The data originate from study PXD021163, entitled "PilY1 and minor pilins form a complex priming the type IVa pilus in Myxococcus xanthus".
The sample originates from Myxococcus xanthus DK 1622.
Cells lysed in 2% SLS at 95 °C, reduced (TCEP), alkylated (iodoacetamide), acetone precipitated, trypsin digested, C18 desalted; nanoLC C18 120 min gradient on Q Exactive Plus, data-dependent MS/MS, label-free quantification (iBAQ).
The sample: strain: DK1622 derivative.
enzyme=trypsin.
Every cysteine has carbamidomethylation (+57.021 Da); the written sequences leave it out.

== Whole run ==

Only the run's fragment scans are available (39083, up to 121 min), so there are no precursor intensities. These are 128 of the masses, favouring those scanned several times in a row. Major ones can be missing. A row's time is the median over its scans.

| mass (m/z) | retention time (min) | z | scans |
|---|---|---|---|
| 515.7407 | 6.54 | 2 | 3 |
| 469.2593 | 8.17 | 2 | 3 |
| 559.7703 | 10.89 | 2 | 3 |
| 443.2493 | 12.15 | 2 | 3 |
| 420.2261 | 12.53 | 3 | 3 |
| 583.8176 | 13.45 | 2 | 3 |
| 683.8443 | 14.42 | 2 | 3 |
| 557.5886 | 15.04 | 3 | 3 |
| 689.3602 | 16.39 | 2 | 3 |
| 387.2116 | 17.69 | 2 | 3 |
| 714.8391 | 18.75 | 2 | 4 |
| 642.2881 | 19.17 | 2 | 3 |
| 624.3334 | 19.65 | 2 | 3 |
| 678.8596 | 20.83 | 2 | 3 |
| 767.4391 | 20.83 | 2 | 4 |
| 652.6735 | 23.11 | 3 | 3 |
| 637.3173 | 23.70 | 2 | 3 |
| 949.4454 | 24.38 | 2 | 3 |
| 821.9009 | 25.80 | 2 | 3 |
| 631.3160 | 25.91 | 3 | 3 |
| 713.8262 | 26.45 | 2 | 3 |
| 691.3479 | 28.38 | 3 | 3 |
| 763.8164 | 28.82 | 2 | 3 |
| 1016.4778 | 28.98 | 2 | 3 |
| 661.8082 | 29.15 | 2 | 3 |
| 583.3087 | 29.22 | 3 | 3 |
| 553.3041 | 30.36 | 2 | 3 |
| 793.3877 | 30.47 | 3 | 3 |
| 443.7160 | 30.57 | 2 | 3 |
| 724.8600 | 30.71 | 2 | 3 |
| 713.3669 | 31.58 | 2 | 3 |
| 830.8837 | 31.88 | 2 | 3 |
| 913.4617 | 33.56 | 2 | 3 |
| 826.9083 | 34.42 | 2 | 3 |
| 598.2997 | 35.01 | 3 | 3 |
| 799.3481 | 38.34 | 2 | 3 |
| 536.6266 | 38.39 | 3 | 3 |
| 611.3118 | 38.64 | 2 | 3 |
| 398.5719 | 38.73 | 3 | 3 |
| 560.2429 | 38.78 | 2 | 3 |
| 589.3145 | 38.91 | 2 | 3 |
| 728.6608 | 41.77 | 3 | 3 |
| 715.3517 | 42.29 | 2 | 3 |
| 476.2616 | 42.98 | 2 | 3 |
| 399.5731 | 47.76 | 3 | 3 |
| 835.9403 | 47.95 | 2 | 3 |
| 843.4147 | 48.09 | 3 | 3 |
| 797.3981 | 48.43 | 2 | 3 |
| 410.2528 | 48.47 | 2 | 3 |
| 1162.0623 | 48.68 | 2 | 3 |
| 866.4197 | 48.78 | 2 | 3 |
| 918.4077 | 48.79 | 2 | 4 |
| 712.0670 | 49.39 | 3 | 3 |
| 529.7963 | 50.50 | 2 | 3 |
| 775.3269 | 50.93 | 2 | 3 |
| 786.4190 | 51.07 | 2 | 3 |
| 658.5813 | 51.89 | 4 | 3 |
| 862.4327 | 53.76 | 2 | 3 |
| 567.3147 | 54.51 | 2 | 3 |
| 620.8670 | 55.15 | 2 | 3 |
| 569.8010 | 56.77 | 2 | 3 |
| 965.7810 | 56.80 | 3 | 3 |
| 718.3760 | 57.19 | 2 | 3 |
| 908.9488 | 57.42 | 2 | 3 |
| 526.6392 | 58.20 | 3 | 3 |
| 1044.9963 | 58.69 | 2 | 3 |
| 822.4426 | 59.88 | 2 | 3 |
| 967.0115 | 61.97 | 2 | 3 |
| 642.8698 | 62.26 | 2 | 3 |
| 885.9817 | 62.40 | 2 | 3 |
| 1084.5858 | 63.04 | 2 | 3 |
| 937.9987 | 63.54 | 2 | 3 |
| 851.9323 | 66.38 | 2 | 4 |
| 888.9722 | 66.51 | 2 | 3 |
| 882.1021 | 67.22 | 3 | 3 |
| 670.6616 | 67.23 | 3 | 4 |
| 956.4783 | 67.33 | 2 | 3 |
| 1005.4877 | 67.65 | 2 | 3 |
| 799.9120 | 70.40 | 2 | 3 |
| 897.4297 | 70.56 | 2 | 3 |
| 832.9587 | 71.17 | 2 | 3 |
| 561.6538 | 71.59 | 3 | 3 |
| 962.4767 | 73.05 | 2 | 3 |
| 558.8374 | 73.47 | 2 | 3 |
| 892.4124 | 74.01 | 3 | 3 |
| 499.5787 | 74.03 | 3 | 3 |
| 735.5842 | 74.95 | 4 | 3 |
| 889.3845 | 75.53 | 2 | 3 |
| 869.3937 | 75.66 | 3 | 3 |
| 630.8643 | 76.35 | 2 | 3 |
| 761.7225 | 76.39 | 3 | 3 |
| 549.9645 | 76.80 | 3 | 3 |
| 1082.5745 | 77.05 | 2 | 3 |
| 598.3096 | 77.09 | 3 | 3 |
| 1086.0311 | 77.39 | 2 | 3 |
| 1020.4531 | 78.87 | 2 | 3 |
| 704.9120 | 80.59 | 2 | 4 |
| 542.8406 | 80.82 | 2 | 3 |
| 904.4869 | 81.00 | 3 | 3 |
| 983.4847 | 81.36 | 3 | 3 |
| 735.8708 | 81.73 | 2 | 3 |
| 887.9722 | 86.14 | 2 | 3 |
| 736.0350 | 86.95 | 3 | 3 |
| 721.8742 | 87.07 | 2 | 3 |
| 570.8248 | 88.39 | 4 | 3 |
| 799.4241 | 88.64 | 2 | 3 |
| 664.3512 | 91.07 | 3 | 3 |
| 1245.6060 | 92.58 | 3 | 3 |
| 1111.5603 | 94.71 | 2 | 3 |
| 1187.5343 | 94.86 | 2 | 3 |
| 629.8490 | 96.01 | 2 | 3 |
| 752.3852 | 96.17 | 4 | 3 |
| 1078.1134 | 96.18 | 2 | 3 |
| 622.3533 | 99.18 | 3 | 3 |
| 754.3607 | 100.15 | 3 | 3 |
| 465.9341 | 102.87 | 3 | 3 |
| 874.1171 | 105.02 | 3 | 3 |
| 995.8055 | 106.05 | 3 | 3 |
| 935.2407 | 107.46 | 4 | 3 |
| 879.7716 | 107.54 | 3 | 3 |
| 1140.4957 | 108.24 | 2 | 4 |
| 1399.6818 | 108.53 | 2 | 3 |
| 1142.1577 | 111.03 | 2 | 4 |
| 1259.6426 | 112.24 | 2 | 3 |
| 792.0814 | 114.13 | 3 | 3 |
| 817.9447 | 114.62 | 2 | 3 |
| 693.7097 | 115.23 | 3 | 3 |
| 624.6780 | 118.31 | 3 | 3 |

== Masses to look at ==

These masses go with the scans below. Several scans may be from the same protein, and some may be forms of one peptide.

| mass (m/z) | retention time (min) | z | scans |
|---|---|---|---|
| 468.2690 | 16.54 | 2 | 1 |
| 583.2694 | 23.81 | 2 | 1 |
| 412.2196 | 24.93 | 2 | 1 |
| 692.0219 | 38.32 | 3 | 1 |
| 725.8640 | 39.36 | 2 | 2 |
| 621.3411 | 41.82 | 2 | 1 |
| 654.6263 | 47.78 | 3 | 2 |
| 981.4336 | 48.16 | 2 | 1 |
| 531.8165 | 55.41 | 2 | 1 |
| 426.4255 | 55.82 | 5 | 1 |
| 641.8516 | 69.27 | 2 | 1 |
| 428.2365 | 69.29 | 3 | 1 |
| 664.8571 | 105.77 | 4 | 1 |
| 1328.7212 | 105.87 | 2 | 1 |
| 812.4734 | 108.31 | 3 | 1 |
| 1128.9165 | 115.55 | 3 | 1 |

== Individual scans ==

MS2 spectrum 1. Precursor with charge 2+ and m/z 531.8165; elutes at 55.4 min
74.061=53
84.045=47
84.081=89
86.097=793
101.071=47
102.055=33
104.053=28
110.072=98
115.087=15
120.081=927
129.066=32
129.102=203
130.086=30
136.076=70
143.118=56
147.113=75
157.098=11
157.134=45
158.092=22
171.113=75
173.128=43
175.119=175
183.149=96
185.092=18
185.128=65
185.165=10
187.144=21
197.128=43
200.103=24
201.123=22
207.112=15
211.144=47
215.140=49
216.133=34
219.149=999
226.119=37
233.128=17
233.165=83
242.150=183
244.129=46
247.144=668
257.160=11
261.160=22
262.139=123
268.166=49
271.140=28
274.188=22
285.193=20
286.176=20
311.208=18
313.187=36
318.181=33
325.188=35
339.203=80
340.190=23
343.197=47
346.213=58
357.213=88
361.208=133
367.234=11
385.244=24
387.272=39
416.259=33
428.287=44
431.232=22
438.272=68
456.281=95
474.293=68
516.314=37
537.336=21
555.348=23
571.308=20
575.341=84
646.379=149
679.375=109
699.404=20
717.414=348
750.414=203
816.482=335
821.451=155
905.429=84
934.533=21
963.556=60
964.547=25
Possible identities:
  VFVAATLVDK, probability 0.90
Annotation:
74.061 → imm. T
84.081 → imm. K-NH3
86.097 → imm. L/I
120.081 → imm. F
129.102 → y1-H2O
130.086 → y1-NH3
143.118 → int. VA-CO
147.113 → y1
171.113 → int. VA
187.144 → int. TL-CO
197.128 → int. TL-H2O
215.140 → int. TL
219.149 → a2
242.150 → int. VAA
244.129 → y2-H2O
247.144 → b2
262.139 → y2
268.166 → int. ATL-H2O
286.176 → int. ATL
318.181 → int. FVA
343.197 → y3-H2O
346.213 → b3
357.213 → int. AATL
361.208 → y3
385.244 → int. ATLV
456.281 → y4-H2O
474.293 → y4
575.341 → y5
646.379 → y6
699.404 → y7-H2O
717.414 → y7
816.482 → y8
963.556 → y9

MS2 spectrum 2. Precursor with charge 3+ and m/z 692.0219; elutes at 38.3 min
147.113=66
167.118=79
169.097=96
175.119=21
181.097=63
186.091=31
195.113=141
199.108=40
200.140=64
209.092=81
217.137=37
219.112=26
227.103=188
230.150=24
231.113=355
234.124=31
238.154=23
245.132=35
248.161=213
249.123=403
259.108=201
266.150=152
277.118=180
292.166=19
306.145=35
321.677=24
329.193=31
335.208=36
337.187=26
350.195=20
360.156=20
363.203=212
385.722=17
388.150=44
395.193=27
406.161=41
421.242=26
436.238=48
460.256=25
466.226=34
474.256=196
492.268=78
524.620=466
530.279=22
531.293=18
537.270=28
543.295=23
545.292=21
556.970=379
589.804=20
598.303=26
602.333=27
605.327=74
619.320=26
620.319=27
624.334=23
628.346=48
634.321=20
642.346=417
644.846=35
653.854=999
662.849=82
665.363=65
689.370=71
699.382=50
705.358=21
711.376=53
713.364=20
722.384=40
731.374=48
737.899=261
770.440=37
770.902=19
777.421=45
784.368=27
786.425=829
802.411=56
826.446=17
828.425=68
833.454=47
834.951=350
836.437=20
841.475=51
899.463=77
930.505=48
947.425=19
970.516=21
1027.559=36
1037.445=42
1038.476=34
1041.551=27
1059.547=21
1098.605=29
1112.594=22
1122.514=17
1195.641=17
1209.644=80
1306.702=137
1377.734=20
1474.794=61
Possible identities:
  EFEPPPAPPAAEAKPAPETK, probability 0.99
Annotation:
147.113 → y1
167.118 → int. PP-CO
169.097 → int. PA
195.113 → int. PP
199.108 → int. EP-CO
200.140 → int. AK
209.092 → int. EP-H2O
227.103 → int. EP
230.150 → y2-H2O
248.161 → y2
249.123 → a2
259.108 → b2-H2O
266.150 → int. PPA
277.118 → b2
292.166 → int. PPP
321.677 → y6++
337.187 → int. APPA
363.203 → int. PPPA
385.722 → y7++
388.150 → b3-H2O
395.193 → int. PAPE
406.161 → b3
421.242 → y8++
460.256 → int. PPPAP
466.226 → int. PPAAE
474.256 → y4
531.293 → int. PPAPPA
537.270 → int. PPAAEA
545.292 → y5
556.970 → y17+++
605.327 → y12++
624.334 → y6-H2O
642.346 → y6
644.846 → y13-H2O++
653.854 → y13++
689.370 → y14++
737.899 → y15++
770.440 → y7
777.421 → y16-H2O++
786.425 → y16++
826.446 → y17-NH3++
834.951 → y17++
841.475 → y8
970.516 → y9
1041.551 → y10
1112.594 → y11
1209.644 → y12
1306.702 → y13
1377.734 → y14
1474.794 → y15

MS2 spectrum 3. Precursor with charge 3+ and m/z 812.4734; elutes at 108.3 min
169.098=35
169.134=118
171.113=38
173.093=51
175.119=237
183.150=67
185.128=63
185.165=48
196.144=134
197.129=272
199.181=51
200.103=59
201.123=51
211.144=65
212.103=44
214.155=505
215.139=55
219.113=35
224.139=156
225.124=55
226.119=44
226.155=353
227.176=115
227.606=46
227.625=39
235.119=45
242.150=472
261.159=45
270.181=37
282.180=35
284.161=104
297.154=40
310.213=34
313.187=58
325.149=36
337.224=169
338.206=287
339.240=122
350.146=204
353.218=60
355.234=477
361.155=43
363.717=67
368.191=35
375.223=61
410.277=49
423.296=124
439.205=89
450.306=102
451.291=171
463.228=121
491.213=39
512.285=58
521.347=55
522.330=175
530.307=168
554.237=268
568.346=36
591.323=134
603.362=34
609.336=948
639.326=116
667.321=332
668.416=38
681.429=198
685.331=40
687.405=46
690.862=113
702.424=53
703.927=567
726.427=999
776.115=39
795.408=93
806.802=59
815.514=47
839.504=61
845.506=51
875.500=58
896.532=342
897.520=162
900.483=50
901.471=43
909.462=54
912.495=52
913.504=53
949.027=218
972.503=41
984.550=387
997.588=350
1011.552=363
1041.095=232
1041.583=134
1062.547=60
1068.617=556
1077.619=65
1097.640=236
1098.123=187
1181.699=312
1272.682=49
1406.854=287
Possible identities:
  QLLLAFLDDPKIATGLPVAQGVR, probability 0.99
Annotation:
169.134 → int. PV-CO
171.113 → int. GL
173.093 → int. AT
175.119 → y1
183.150 → int. LP-CO
185.128 → int. LA
197.129 → int. PV
199.181 → int. LL-CO
200.103 → int. AQ
211.144 → int. LP
214.155 → a2
219.113 → int. AF
224.139 → b2-H2O
225.124 → b2-NH3
226.155 → int. PK
227.176 → int. LL
242.150 → b2
261.159 → int. FL
310.213 → int. LPV
337.224 → b3-H2O
338.206 → b3-NH3
339.240 → int. PKI
355.234 → b3
363.717 → y7++
410.277 → int. PKIA
450.306 → b4-H2O
451.291 → b4-NH3
491.213 → int. FLDD
521.347 → b5-H2O
522.330 → b5-NH3
530.307 → y5
568.346 → int. PKIATG
668.416 → b6-H2O
703.927 → y14++
726.427 → y7
806.802 → precursor-NH3+++
839.504 → y8
875.500 → y17++
896.532 → y9
897.520 → b8-NH3
949.027 → y18++
984.550 → y19++
997.588 → y10
1011.552 → b9-H2O
1041.095 → y20++
1068.617 → y11
1097.640 → y21++
1181.699 → y12
1406.854 → y14

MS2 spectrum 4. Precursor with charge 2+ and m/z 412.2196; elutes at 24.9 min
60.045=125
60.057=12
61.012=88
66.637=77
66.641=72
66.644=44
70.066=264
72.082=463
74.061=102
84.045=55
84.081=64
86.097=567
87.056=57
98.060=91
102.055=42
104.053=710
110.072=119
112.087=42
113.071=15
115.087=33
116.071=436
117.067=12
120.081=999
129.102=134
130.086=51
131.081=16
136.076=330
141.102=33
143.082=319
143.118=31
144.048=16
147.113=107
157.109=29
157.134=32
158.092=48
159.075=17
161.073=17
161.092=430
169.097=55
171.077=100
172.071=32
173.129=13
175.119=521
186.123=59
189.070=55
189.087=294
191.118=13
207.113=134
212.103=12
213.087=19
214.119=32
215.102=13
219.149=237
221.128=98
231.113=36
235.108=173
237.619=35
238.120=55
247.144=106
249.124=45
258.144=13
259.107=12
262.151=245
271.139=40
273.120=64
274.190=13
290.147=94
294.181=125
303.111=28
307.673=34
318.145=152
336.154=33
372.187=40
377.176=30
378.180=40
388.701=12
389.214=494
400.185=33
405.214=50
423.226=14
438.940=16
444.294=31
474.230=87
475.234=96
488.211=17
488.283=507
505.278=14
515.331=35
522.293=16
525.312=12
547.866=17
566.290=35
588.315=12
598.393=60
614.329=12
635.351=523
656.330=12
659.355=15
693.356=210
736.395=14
Possible identities:
  STFVVDR, probability 0.99
Annotation:
60.045 → a1
72.082 → imm. V
74.061 → imm. T
112.087 → imm. R-NH3
120.081 → imm. F
157.109 → y1-H2O
158.092 → y1-NH3
161.092 → a2
171.077 → b2-H2O
175.119 → y1
189.087 → b2
215.102 → int. VD
219.149 → int. FV-CO
221.128 → int. TF-CO
231.113 → int. TF-H2O
247.144 → int. FV
249.124 → int. TF
273.120 → y2-NH3
290.147 → y2
318.145 → b3-H2O
336.154 → b3
372.187 → y3-NH3
389.214 → y3
488.283 → y4
635.351 → y5
736.395 → y6
Probable co-eluting peptide: MGNVEFK, charge 2, m/z 412.70; its peaks: y1 147.113, b2 189.070, y2 294.181, b3 303.111, y3 423.226, y4 522.293, y6 693.356

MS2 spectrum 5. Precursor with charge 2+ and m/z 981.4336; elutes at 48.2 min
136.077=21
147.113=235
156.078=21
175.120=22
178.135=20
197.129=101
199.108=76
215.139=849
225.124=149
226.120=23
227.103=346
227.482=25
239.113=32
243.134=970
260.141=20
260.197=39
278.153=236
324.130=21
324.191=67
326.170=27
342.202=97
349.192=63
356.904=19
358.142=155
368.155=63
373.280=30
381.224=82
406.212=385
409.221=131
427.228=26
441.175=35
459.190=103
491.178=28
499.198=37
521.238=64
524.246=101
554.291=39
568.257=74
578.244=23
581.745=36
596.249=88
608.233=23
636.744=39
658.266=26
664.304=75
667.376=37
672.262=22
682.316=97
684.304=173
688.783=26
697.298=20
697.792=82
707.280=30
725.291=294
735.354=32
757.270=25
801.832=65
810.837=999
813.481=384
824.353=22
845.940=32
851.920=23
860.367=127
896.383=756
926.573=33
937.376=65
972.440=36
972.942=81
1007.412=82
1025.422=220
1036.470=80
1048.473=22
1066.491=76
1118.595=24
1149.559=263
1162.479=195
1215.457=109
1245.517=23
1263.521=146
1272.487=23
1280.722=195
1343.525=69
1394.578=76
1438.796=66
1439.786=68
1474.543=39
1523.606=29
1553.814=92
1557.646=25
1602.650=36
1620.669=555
Possible identities:
  EIVPEMTHEPDYDGAMK, probability 0.99
Annotation:
136.077 → imm. Y
147.113 → y1
197.129 → int. VP
199.108 → int. PE-CO
215.139 → a2
225.124 → b2-H2O
227.103 → int. PE
239.113 → int. TH
243.134 → b2
260.141 → y2-H2O
278.153 → y2
324.191 → b3-H2O
326.170 → int. VPE
342.202 → b3
349.192 → y3
358.142 → int. PEM
368.155 → int. THE
406.212 → y4
459.190 → int. PEMT
491.178 → int. PDYD
499.198 → int. EMTH
521.238 → y5
581.745 → y10++
596.249 → int. PEMTH
684.304 → y6
688.783 → y12-H2O++
697.792 → y12++
725.291 → int. PEMTHE
801.832 → y14-H2O++
810.837 → y14++
860.367 → y15++
896.383 → y8
972.440 → precursor-H2O++
972.942 → precursor-H2O++ M+1
1007.412 → y9-H2O
1025.422 → y9
1048.473 → b9-H2O
1066.491 → b9
1162.479 → y10
1245.517 → y11-H2O
1263.521 → y11
1394.578 → y12
1523.606 → y13
1602.650 → y14-H2O
1620.669 → y14

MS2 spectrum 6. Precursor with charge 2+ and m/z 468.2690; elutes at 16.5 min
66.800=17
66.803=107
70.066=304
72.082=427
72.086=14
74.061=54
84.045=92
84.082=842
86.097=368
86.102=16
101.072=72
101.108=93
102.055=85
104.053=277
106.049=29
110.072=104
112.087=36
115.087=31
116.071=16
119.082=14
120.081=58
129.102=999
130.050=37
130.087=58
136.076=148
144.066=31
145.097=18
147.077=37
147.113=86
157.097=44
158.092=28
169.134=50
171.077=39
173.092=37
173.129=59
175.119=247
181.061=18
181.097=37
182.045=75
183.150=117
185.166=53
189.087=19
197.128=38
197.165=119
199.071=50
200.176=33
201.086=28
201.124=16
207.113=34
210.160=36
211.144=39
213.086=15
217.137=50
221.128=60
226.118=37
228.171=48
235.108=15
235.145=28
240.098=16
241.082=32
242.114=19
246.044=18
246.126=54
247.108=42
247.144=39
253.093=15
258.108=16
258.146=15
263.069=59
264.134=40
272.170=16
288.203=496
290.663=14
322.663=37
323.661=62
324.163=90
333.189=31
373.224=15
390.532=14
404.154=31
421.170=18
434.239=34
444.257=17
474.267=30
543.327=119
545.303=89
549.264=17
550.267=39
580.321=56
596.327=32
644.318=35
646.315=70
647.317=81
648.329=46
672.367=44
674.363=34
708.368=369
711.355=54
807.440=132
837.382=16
Possible identities:
  KVYAADLR, probability 0.99
Annotation:
72.082 → imm. V
84.082 → imm. K-NH3
86.097 → imm. L/I
101.108 → a1
112.087 → imm. R-NH3
136.076 → imm. Y
158.092 → y1-NH3
175.119 → y1
200.176 → a2
210.160 → b2-H2O
211.144 → b2-NH3
228.171 → b2
258.108 → int. AAD
288.203 → y2
373.224 → b3-H2O
421.170 → int. YAAD
444.257 → b4-H2O
474.267 → y4
545.303 → y5
708.368 → y6
807.440 → y7

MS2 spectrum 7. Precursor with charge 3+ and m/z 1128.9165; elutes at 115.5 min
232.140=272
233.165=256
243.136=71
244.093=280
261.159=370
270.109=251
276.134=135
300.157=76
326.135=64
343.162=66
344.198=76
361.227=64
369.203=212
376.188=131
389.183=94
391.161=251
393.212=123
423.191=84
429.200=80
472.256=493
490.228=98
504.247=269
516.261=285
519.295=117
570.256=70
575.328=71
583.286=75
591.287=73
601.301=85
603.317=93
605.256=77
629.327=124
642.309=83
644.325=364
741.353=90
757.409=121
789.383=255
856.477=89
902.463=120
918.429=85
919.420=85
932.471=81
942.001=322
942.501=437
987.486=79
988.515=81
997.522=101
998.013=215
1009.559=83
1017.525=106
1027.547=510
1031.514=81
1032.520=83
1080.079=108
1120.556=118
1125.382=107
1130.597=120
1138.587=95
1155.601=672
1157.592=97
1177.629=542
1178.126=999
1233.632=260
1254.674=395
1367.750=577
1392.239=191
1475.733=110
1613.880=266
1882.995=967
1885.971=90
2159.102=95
Possible identities:
  IFDQVDALEPVFQPGDFVLVQGNVIQFHGR, probability 0.99
Annotation:
232.140 → y2
233.165 → a2
243.136 → int. LE
244.093 → int. DQ
261.159 → b2
270.109 → int. PGD
276.134 → int. FQ
300.157 → int. DAL
343.162 → int. DQV
344.198 → int. PVF
369.203 → y3
376.188 → b3
391.161 → int. FDQ
429.200 → int. DALE
472.256 → int. PVFQ
490.228 → int. FDQV
504.247 → b4
516.261 → y4
603.317 → b5
629.327 → int. PGDFVL
644.325 → y5
757.409 → y6
789.383 → b7
856.477 → y7
902.463 → b8
942.001 → y17++
942.501 → y17++ M+1
997.522 → y18-NH3++
1027.547 → y9
1031.514 → b9
1032.520 → b9 M+1
1138.587 → y10-NH3
1155.601 → y10
1177.629 → y21++
1178.126 → y21++ M+1
1233.632 → y22-NH3++
1254.674 → y11
1367.750 → y12
1613.880 → y14
1882.995 → y17

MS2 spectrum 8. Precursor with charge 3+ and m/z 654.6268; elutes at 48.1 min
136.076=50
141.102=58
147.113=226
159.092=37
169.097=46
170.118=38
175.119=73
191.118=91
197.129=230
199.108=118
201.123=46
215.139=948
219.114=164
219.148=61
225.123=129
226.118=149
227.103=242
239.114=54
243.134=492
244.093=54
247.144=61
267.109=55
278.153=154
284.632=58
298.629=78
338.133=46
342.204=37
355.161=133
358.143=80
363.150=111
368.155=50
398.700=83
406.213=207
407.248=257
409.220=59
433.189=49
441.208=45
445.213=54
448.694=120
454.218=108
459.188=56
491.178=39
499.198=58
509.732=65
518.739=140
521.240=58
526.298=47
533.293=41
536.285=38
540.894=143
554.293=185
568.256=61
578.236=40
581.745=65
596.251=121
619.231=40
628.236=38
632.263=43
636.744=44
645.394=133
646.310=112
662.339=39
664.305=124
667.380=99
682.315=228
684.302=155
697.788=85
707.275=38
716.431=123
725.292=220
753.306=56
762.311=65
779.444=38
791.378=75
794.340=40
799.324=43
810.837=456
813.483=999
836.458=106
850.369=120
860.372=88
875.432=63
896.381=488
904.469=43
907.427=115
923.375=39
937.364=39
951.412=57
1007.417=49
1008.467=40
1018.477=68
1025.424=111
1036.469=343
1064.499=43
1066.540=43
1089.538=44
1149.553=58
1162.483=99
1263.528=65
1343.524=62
The same neutral mass as scan 5, at another charge and at about the same time. Recurring here: that scan's y8, y9, y10, y10++, y11, y12++, y14++ and y15++.
Possible identities:
  EIVPEMTHEPDYDGAMK, probability 0.99
Annotation:
136.076 → imm. Y
147.113 → y1
215.139 → a2
225.123 → b2-H2O
243.134 → b2
244.093 → int. DGA
278.153 → y2
342.204 → b3
358.143 → int. PEM
368.155 → int. THE
406.213 → y4
448.694 → y8++
459.188 → int. PEMT
491.178 → int. PDYD
499.198 → int. EMTH
521.240 → y5
540.894 → y14+++
581.745 → y10++
596.251 → int. PEMTH
619.231 → int. PDYDGA
632.263 → y11++
684.302 → y6
697.788 → y12++
725.292 → int. PEMTHE
753.306 → y13-H2O++
762.311 → y13++
799.324 → y7
810.837 → y14++
860.372 → y15++
896.381 → y8
1007.417 → y9-H2O
1025.424 → y9
1162.483 → y10
1263.528 → y11

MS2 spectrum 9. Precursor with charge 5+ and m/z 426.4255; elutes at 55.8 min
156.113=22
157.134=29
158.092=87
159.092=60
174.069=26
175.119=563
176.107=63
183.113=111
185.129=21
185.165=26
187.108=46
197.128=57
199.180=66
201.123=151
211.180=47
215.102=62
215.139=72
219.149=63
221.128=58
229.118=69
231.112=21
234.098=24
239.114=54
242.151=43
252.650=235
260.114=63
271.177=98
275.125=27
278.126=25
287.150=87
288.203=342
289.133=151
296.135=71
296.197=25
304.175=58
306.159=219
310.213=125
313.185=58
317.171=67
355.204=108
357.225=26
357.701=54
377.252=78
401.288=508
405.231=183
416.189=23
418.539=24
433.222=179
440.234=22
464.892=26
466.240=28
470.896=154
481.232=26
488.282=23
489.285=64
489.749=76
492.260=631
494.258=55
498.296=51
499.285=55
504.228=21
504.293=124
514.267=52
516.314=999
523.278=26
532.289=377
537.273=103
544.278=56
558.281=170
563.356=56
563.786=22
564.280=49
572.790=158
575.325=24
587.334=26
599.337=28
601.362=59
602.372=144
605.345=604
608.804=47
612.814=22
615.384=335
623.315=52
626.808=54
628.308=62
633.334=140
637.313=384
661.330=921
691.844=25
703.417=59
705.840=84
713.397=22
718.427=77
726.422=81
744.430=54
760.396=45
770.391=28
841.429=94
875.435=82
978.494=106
Possible identities:
  GTHHAWRGGLAEHILSVMR, probability 0.50
  GTHHAWRGGLAEHLLSVMR, probability 0.50
These differ only by I and L, which have the same mass.
Annotation under the best match:
158.092 → y1-NH3
159.092 → imm. W
175.119 → y1
242.151 → int. GLA
278.126 → b3-H2O
289.133 → y2-NH3
296.135 → b3
306.159 → y2
405.231 → y3
470.896 → b13+++
492.260 → y4
504.228 → b5
537.273 → b10++
563.786 → b11-H2O++
564.280 → b11-NH3++
572.790 → b11++
587.334 → y5-H2O
605.345 → y5
628.308 → b12-H2O++
633.334 → y12-NH3++
637.313 → b12++
705.840 → b13++
718.427 → y6
Probable co-eluting peptide: FREVEVDLLR, charge 3, m/z 425.91; its peaks: y2 288.203, b2 304.175, y3 401.288, b3 433.222, y4 516.314, b4 532.289, y5 615.384, b5 661.330, y6 744.430, b6 760.396

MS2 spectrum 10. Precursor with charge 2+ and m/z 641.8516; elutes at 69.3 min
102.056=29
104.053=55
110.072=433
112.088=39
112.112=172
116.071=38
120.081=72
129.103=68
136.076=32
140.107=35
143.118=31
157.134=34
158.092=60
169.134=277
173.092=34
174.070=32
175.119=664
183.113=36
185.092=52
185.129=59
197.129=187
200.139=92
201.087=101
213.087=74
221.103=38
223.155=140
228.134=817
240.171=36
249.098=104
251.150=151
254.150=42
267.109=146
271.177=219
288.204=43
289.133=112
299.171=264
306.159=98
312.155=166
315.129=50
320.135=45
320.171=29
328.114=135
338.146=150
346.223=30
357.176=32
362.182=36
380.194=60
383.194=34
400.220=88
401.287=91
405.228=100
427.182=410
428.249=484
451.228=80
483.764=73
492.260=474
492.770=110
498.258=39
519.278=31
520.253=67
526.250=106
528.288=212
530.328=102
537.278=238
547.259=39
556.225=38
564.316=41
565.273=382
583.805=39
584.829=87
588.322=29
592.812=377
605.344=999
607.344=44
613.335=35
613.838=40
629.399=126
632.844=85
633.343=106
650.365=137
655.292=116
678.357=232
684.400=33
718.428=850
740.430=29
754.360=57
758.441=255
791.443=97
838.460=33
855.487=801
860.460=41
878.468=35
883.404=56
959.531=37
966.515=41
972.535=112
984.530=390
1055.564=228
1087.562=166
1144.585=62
Possible identities:
  GGLAEHILSVMR, probability 0.50
  GGLAEHLLSVMR, probability 0.50
These differ only by I and L, which have the same mass.
Annotation under the best match:
102.056 → imm. E
104.053 → imm. M
110.072 → imm. H
112.088 → imm. R-NH3
157.134 → int. LA-CO
158.092 → y1-NH3
173.092 → int. AE-CO
175.119 → y1
185.129 → int. LA
200.139 → a3
201.087 → int. AE
223.155 → int. HI-CO
228.134 → b3
249.098 → int. EH-H2O
251.150 → int. HI
267.109 → int. EH
271.177 → a4
289.133 → y2-NH3
299.171 → b4
306.159 → y2
320.135 → int. AEH-H2O
338.146 → int. AEH
362.182 → int. EHI-H2O
380.194 → int. EHI
405.228 → y3
428.249 → y7++
451.228 → int. LAEH
483.764 → y8-H2O++
492.260 → y4
492.770 → y8++
519.278 → y9-H2O++
528.288 → y9++
537.278 → a6
547.259 → b6-H2O
565.273 → b6
584.829 → y10++
588.322 → y5-NH3
605.344 → y5
613.335 → y11++
613.838 → y11++ M+1
632.844 → precursor-H2O++
633.343 → precursor-NH3++
650.365 → a7
678.357 → b7
718.428 → y6
791.443 → b8
838.460 → y7-NH3
855.487 → y7
860.460 → b9-H2O
878.468 → b9
959.531 → b10-H2O
966.515 → y8-H2O
984.530 → y8
1055.564 → y9

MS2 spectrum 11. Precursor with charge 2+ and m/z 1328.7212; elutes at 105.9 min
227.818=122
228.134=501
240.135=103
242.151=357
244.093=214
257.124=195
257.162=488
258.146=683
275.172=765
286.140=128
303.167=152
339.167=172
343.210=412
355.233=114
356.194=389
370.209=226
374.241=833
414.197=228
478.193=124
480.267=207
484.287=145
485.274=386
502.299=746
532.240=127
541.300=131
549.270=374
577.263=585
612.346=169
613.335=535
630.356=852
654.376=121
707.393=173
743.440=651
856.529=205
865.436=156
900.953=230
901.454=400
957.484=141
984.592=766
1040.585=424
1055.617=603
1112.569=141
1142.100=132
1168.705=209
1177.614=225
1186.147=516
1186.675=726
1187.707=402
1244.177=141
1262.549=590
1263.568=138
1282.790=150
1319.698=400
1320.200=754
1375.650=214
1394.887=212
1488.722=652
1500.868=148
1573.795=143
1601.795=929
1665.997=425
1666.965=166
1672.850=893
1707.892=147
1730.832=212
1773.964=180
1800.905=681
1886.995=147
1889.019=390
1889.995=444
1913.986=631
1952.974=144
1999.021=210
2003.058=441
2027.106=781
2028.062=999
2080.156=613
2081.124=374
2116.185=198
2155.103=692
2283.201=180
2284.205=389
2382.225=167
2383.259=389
Possible identities:
  VADQYPMADRDLLLAGALLQQVQK, probability 0.90
Annotation:
228.134 → int. QV
242.151 → int. LQ
244.093 → int. DQ
257.124 → int. QQ
257.162 → y2-H2O
258.146 → a3
275.172 → y2
286.140 → b3
355.233 → int. LLQ
356.194 → int. QQV
370.209 → int. LQQ
374.241 → y3
414.197 → b4
478.193 → int. ADQY
484.287 → y4-H2O
485.274 → y4-NH3
502.299 → y4
549.270 → a5
577.263 → b5
613.335 → y5-NH3
630.356 → y5
743.440 → y6
856.529 → y7
865.436 → b16++
900.953 → b17++
901.454 → b17++ M+1
957.484 → b18++
984.592 → y9
1040.585 → y19++
1055.617 → y10
1142.100 → b21++
1168.705 → y11
1177.614 → y21-NH3++
1186.147 → y21++
1262.549 → b11
1319.698 → precursor-H2O++
1320.200 → precursor-NH3++
1375.650 → b12
1394.887 → y13
1488.722 → b13
1601.795 → b14
1665.997 → y15
1672.850 → b15
1800.905 → b17
1913.986 → b18
2080.156 → y19
2155.103 → b20
2283.201 → b21
2284.205 → b21 M+1
2382.225 → b22

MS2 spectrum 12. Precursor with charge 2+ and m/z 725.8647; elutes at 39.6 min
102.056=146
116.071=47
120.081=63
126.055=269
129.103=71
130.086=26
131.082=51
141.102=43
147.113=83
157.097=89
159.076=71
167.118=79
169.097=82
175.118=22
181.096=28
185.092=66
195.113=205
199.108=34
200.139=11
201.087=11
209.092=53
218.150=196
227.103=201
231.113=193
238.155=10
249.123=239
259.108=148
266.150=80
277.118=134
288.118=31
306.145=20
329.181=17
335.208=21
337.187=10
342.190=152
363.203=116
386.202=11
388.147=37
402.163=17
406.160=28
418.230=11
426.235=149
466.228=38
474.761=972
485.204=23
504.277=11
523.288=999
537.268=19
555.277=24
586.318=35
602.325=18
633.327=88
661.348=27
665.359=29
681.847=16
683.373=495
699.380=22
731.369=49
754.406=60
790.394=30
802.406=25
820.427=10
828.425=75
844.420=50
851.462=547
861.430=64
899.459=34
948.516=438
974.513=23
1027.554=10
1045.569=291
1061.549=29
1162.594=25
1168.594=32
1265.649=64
Compared with scan 2, the neutral mass is about 623.33 Da lighter. The peaks in common include that scan's b2, b3 and y1. Shifted by that mass, divided by the ion's charge: that scan's y8 to 218.150 (y2 here), y10 to 418.230 (y4 here), y12 to 586.318 (y6 here), y13 to 683.373 (y7 here), y13++ to 342.190 (y7++ here).
Possible identities:
  EFEPPPAPPAAEAK, probability 0.99
Annotation:
102.056 → a1
120.081 → imm. F
129.103 → y1-H2O
130.086 → y1-NH3
141.102 → int. PA-CO
147.113 → y1
167.118 → int. PP-CO
169.097 → int. PA
195.113 → int. PP
199.108 → int. EP-CO
200.139 → y2-H2O
201.087 → int. AE
209.092 → int. EP-H2O
218.150 → y2
227.103 → int. EP
249.123 → a2
259.108 → b2-H2O
266.150 → int. PPA
277.118 → b2
329.181 → y3-H2O
337.187 → int. APPA
342.190 → y7++
363.203 → int. PPPA
388.147 → b3-H2O
406.160 → b3
418.230 → y4
426.235 → y9++
466.228 → int. PPAAE
474.761 → y10++
485.204 → b4-H2O
523.288 → y11++
537.268 → int. PPAAEA
586.318 → y6
661.348 → y13++
665.359 → y7-H2O
683.373 → y7
754.406 → y8
851.462 → y9
948.516 → y10
1027.554 → y11-H2O
1045.569 → y11

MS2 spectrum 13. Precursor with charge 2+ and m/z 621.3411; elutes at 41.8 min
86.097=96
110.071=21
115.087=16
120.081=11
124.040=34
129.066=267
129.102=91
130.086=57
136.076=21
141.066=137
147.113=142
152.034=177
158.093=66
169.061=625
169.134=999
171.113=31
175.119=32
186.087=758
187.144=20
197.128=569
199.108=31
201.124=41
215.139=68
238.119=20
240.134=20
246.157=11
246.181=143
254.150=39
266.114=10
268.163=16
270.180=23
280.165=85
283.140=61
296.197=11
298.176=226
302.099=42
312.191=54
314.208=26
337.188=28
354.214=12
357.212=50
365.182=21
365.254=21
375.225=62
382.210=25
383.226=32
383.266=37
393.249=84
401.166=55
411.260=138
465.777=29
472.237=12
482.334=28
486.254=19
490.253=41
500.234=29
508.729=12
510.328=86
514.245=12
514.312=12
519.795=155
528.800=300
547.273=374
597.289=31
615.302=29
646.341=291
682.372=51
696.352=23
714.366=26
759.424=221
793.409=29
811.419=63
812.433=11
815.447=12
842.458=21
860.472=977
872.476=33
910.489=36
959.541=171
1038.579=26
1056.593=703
Possible identities:
  GQPVTLVGDEVK, probability 0.99
Annotation:
86.097 → imm. L/I
129.102 → y1-H2O
130.086 → y1-NH3
147.113 → y1
158.093 → a2
169.061 → b2-NH3
169.134 → int. PV-CO
186.087 → b2
187.144 → int. TL-CO
197.128 → int. PV
201.124 → int. VT
215.139 → int. TL
246.181 → y2
266.114 → b3-NH3
270.180 → int. LVG
280.165 → int. PVT-H2O
283.140 → b3
296.197 → int. VTL-H2O
298.176 → int. PVT
302.099 → int. GDE
314.208 → int. VTL
354.214 → a4
357.212 → y3-H2O
365.182 → b4-NH3
375.225 → y3
382.210 → b4
401.166 → int. VGDE
411.260 → int. PVTL
472.237 → y4-H2O
490.253 → y4
510.328 → int. PVTLV
519.795 → y10-H2O++
528.800 → y10++
547.273 → y5
646.341 → y6
759.424 → y7
842.458 → y8-H2O
860.472 → y8
959.541 → y9
1038.579 → y10-H2O
1056.593 → y10

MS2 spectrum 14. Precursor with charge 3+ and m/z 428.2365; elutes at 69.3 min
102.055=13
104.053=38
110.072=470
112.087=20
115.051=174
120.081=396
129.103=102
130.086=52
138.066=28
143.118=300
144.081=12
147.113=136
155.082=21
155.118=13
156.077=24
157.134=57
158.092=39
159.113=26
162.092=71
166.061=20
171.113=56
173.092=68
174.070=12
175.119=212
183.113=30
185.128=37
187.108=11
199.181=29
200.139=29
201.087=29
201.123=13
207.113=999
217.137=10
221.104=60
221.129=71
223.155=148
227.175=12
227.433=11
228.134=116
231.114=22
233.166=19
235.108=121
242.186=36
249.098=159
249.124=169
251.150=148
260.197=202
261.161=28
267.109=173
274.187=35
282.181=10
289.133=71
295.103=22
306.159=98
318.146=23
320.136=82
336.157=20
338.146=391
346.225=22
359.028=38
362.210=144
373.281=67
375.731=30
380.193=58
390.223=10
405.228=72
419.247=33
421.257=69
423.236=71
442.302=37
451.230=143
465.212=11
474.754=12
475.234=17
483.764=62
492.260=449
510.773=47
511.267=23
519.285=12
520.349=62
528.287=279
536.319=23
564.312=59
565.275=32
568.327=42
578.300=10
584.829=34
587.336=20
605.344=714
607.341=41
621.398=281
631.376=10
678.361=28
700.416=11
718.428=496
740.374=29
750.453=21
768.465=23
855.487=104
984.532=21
Possible identities:
  GGLAEHILSVMR, probability 0.50
  GGLAEHLLSVMR, probability 0.50
These differ only by I and L, which have the same mass.
Annotation under the best match:
102.055 → imm. E
104.053 → imm. M
110.072 → imm. H
112.087 → imm. R-NH3
115.051 → b2
158.092 → y1-NH3
175.119 → y1
200.139 → a3
228.134 → b3
289.133 → y2-NH3
306.159 → y2
318.146 → int. SVM
320.136 → int. AEH-H2O
338.146 → int. AEH
380.193 → int. EHI
390.223 → y10+++
405.228 → y3
419.247 → y7-H2O++
451.230 → int. LAEH
475.234 → y4-NH3
483.764 → y8-H2O++
492.260 → y4
519.285 → y9-H2O++
528.287 → y9++
565.275 → b6
584.829 → y10++
587.336 → y5-H2O
605.344 → y5
678.361 → b7
700.416 → y6-H2O
718.428 → y6
855.487 → y7
984.532 → y8
Probable co-eluting peptide: KLTVVGDFFVR, charge 3, m/z 427.58; its peaks: b2 242.186, y2 274.187, y3 421.257, b4 442.302, y4 568.327, y6 740.374

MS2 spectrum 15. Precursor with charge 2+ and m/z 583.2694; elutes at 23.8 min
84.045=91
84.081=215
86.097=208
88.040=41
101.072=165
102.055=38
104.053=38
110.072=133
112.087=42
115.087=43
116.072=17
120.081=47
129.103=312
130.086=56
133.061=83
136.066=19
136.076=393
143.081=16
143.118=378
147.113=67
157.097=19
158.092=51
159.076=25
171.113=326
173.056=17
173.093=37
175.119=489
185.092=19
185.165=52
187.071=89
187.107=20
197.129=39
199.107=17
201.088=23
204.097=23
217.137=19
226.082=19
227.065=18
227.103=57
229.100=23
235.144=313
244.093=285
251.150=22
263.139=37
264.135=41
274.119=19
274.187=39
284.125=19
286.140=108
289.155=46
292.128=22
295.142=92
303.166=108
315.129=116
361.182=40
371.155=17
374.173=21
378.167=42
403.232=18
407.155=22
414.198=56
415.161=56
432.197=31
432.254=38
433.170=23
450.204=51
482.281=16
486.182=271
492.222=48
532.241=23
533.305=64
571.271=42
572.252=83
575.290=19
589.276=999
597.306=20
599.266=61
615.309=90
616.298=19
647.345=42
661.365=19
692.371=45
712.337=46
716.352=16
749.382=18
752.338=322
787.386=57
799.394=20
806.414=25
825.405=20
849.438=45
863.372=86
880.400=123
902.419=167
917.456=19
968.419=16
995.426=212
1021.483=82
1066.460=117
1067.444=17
Possible identities:
  VADQYPMADR, probability 0.99
Annotation:
84.045 → imm. Q-NH3
88.040 → imm. D
101.072 → imm. Q
104.053 → imm. M
112.087 → imm. R-NH3
136.076 → imm. Y
143.118 → a2
158.092 → y1-NH3
159.076 → int. AD-CO
171.113 → b2
175.119 → y1
187.071 → int. AD
229.100 → int. PM
244.093 → int. DQ
264.135 → int. QY-CO
286.140 → b3
292.128 → int. QY
295.142 → y5++
315.129 → int. ADQ
361.182 → y3
407.155 → int. DQY
414.198 → b4
492.222 → y4
571.271 → y5-H2O
572.252 → y5-NH3
589.276 → y5
752.338 → y6
863.372 → y7-NH3
880.400 → y7
995.426 → y8
1066.460 → y9

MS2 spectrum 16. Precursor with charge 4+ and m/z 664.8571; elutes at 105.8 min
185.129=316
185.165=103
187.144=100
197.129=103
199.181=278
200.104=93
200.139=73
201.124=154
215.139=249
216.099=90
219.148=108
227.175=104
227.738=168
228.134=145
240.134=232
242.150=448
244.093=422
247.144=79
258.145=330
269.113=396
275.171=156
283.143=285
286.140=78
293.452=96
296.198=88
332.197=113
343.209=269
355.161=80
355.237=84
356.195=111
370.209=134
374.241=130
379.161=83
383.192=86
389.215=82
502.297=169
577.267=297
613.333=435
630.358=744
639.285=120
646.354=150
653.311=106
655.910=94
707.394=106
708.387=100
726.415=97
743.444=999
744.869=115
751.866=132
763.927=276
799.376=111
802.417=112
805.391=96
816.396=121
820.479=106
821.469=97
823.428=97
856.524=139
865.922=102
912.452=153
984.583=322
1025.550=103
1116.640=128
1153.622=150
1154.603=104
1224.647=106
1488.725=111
Same neutral mass as scan 11, at another charge and at about the same time. The peaks in common include that scan's b13, y2, y3, y4, y5, y6, y7 and y9.
Possible identities:
  VADQYPMADRDLLLAGALLQQVQK, probability 0.90
Annotation:
200.104 → int. AGA
242.150 → int. LAG
258.145 → a3
275.171 → y2
286.140 → b3
355.237 → int. LLQ
356.195 → int. QQV
370.209 → int. LQQ
374.241 → y3
502.297 → y4
577.267 → b5
613.333 → y5-NH3
630.358 → y5
726.415 → y6-NH3
743.444 → y6
744.869 → b13++
856.524 → y7
984.583 → y9
1488.725 → b13

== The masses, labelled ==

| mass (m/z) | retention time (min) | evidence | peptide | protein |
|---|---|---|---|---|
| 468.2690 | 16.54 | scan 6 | KVYAADLR | OB-fold nucleic acid binding domain protein (Q1D8J8) |
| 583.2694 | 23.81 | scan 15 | VADQYPMADR | OB-fold nucleic acid binding domain protein (Q1D8J8) |
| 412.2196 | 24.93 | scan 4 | STFVVDR | tpx |
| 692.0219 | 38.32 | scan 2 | EFEPPPAPPAAEAKPAPETK | OB-fold nucleic acid binding domain protein (Q1D8J8) |
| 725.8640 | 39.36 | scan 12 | EFEPPPAPPAAEAK | OB-fold nucleic acid binding domain protein (Q1D8J8) |
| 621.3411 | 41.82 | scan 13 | GQPVTLVGDEVK | tpx |
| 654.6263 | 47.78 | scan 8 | EIVPEMTHEPDYDGAMK | tpx |
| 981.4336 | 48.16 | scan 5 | EIVPEMTHEPDYDGAMK | tpx |
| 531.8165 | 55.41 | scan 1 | VFVAATLVDK | OB-fold nucleic acid binding domain protein (Q1D8J8) |
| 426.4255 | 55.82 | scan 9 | GTHHAWRGGLAEHILSVMR (I or L uncertain) | OB-fold nucleic acid binding domain protein (Q1D8J8) |
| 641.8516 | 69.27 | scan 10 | GGLAEHILSVMR (I or L uncertain) | OB-fold nucleic acid binding domain protein (Q1D8J8) |
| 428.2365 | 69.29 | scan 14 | GGLAEHILSVMR (I or L uncertain) | OB-fold nucleic acid binding domain protein (Q1D8J8) |
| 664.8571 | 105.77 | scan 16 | VADQYPMADRDLLLAGALLQQVQK | OB-fold nucleic acid binding domain protein (Q1D8J8) |
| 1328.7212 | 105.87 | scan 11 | VADQYPMADRDLLLAGALLQQVQK | OB-fold nucleic acid binding domain protein (Q1D8J8) |
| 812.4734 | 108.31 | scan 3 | QLLLAFLDDPKIATGLPVAQGVR | OB-fold nucleic acid binding domain protein (Q1D8J8) |
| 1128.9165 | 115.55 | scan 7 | IFDQVDALEPVFQPGDFVLVQGNVIQFHGR | OB-fold nucleic acid binding domain protein (Q1D8J8) |

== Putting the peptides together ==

- Scans 1, 2, 3, 6, 7, 9, 10, 11, 12, 14, 15 and 16: 10 peptides of OB-fold nucleic acid binding domain protein (MXAN_2808, Q1D8J8). These scans cover residues 6-13, 37-46, 54-83, 103-122, 176-217 and 222-245 of its 466 residues.
- Scans 4, 5, 8 and 13: 3 peptides of Thiol peroxidase (tpx, Q1CYA4). These scans cover residues 12-23, 135-141 and 149-165 of its 171 residues.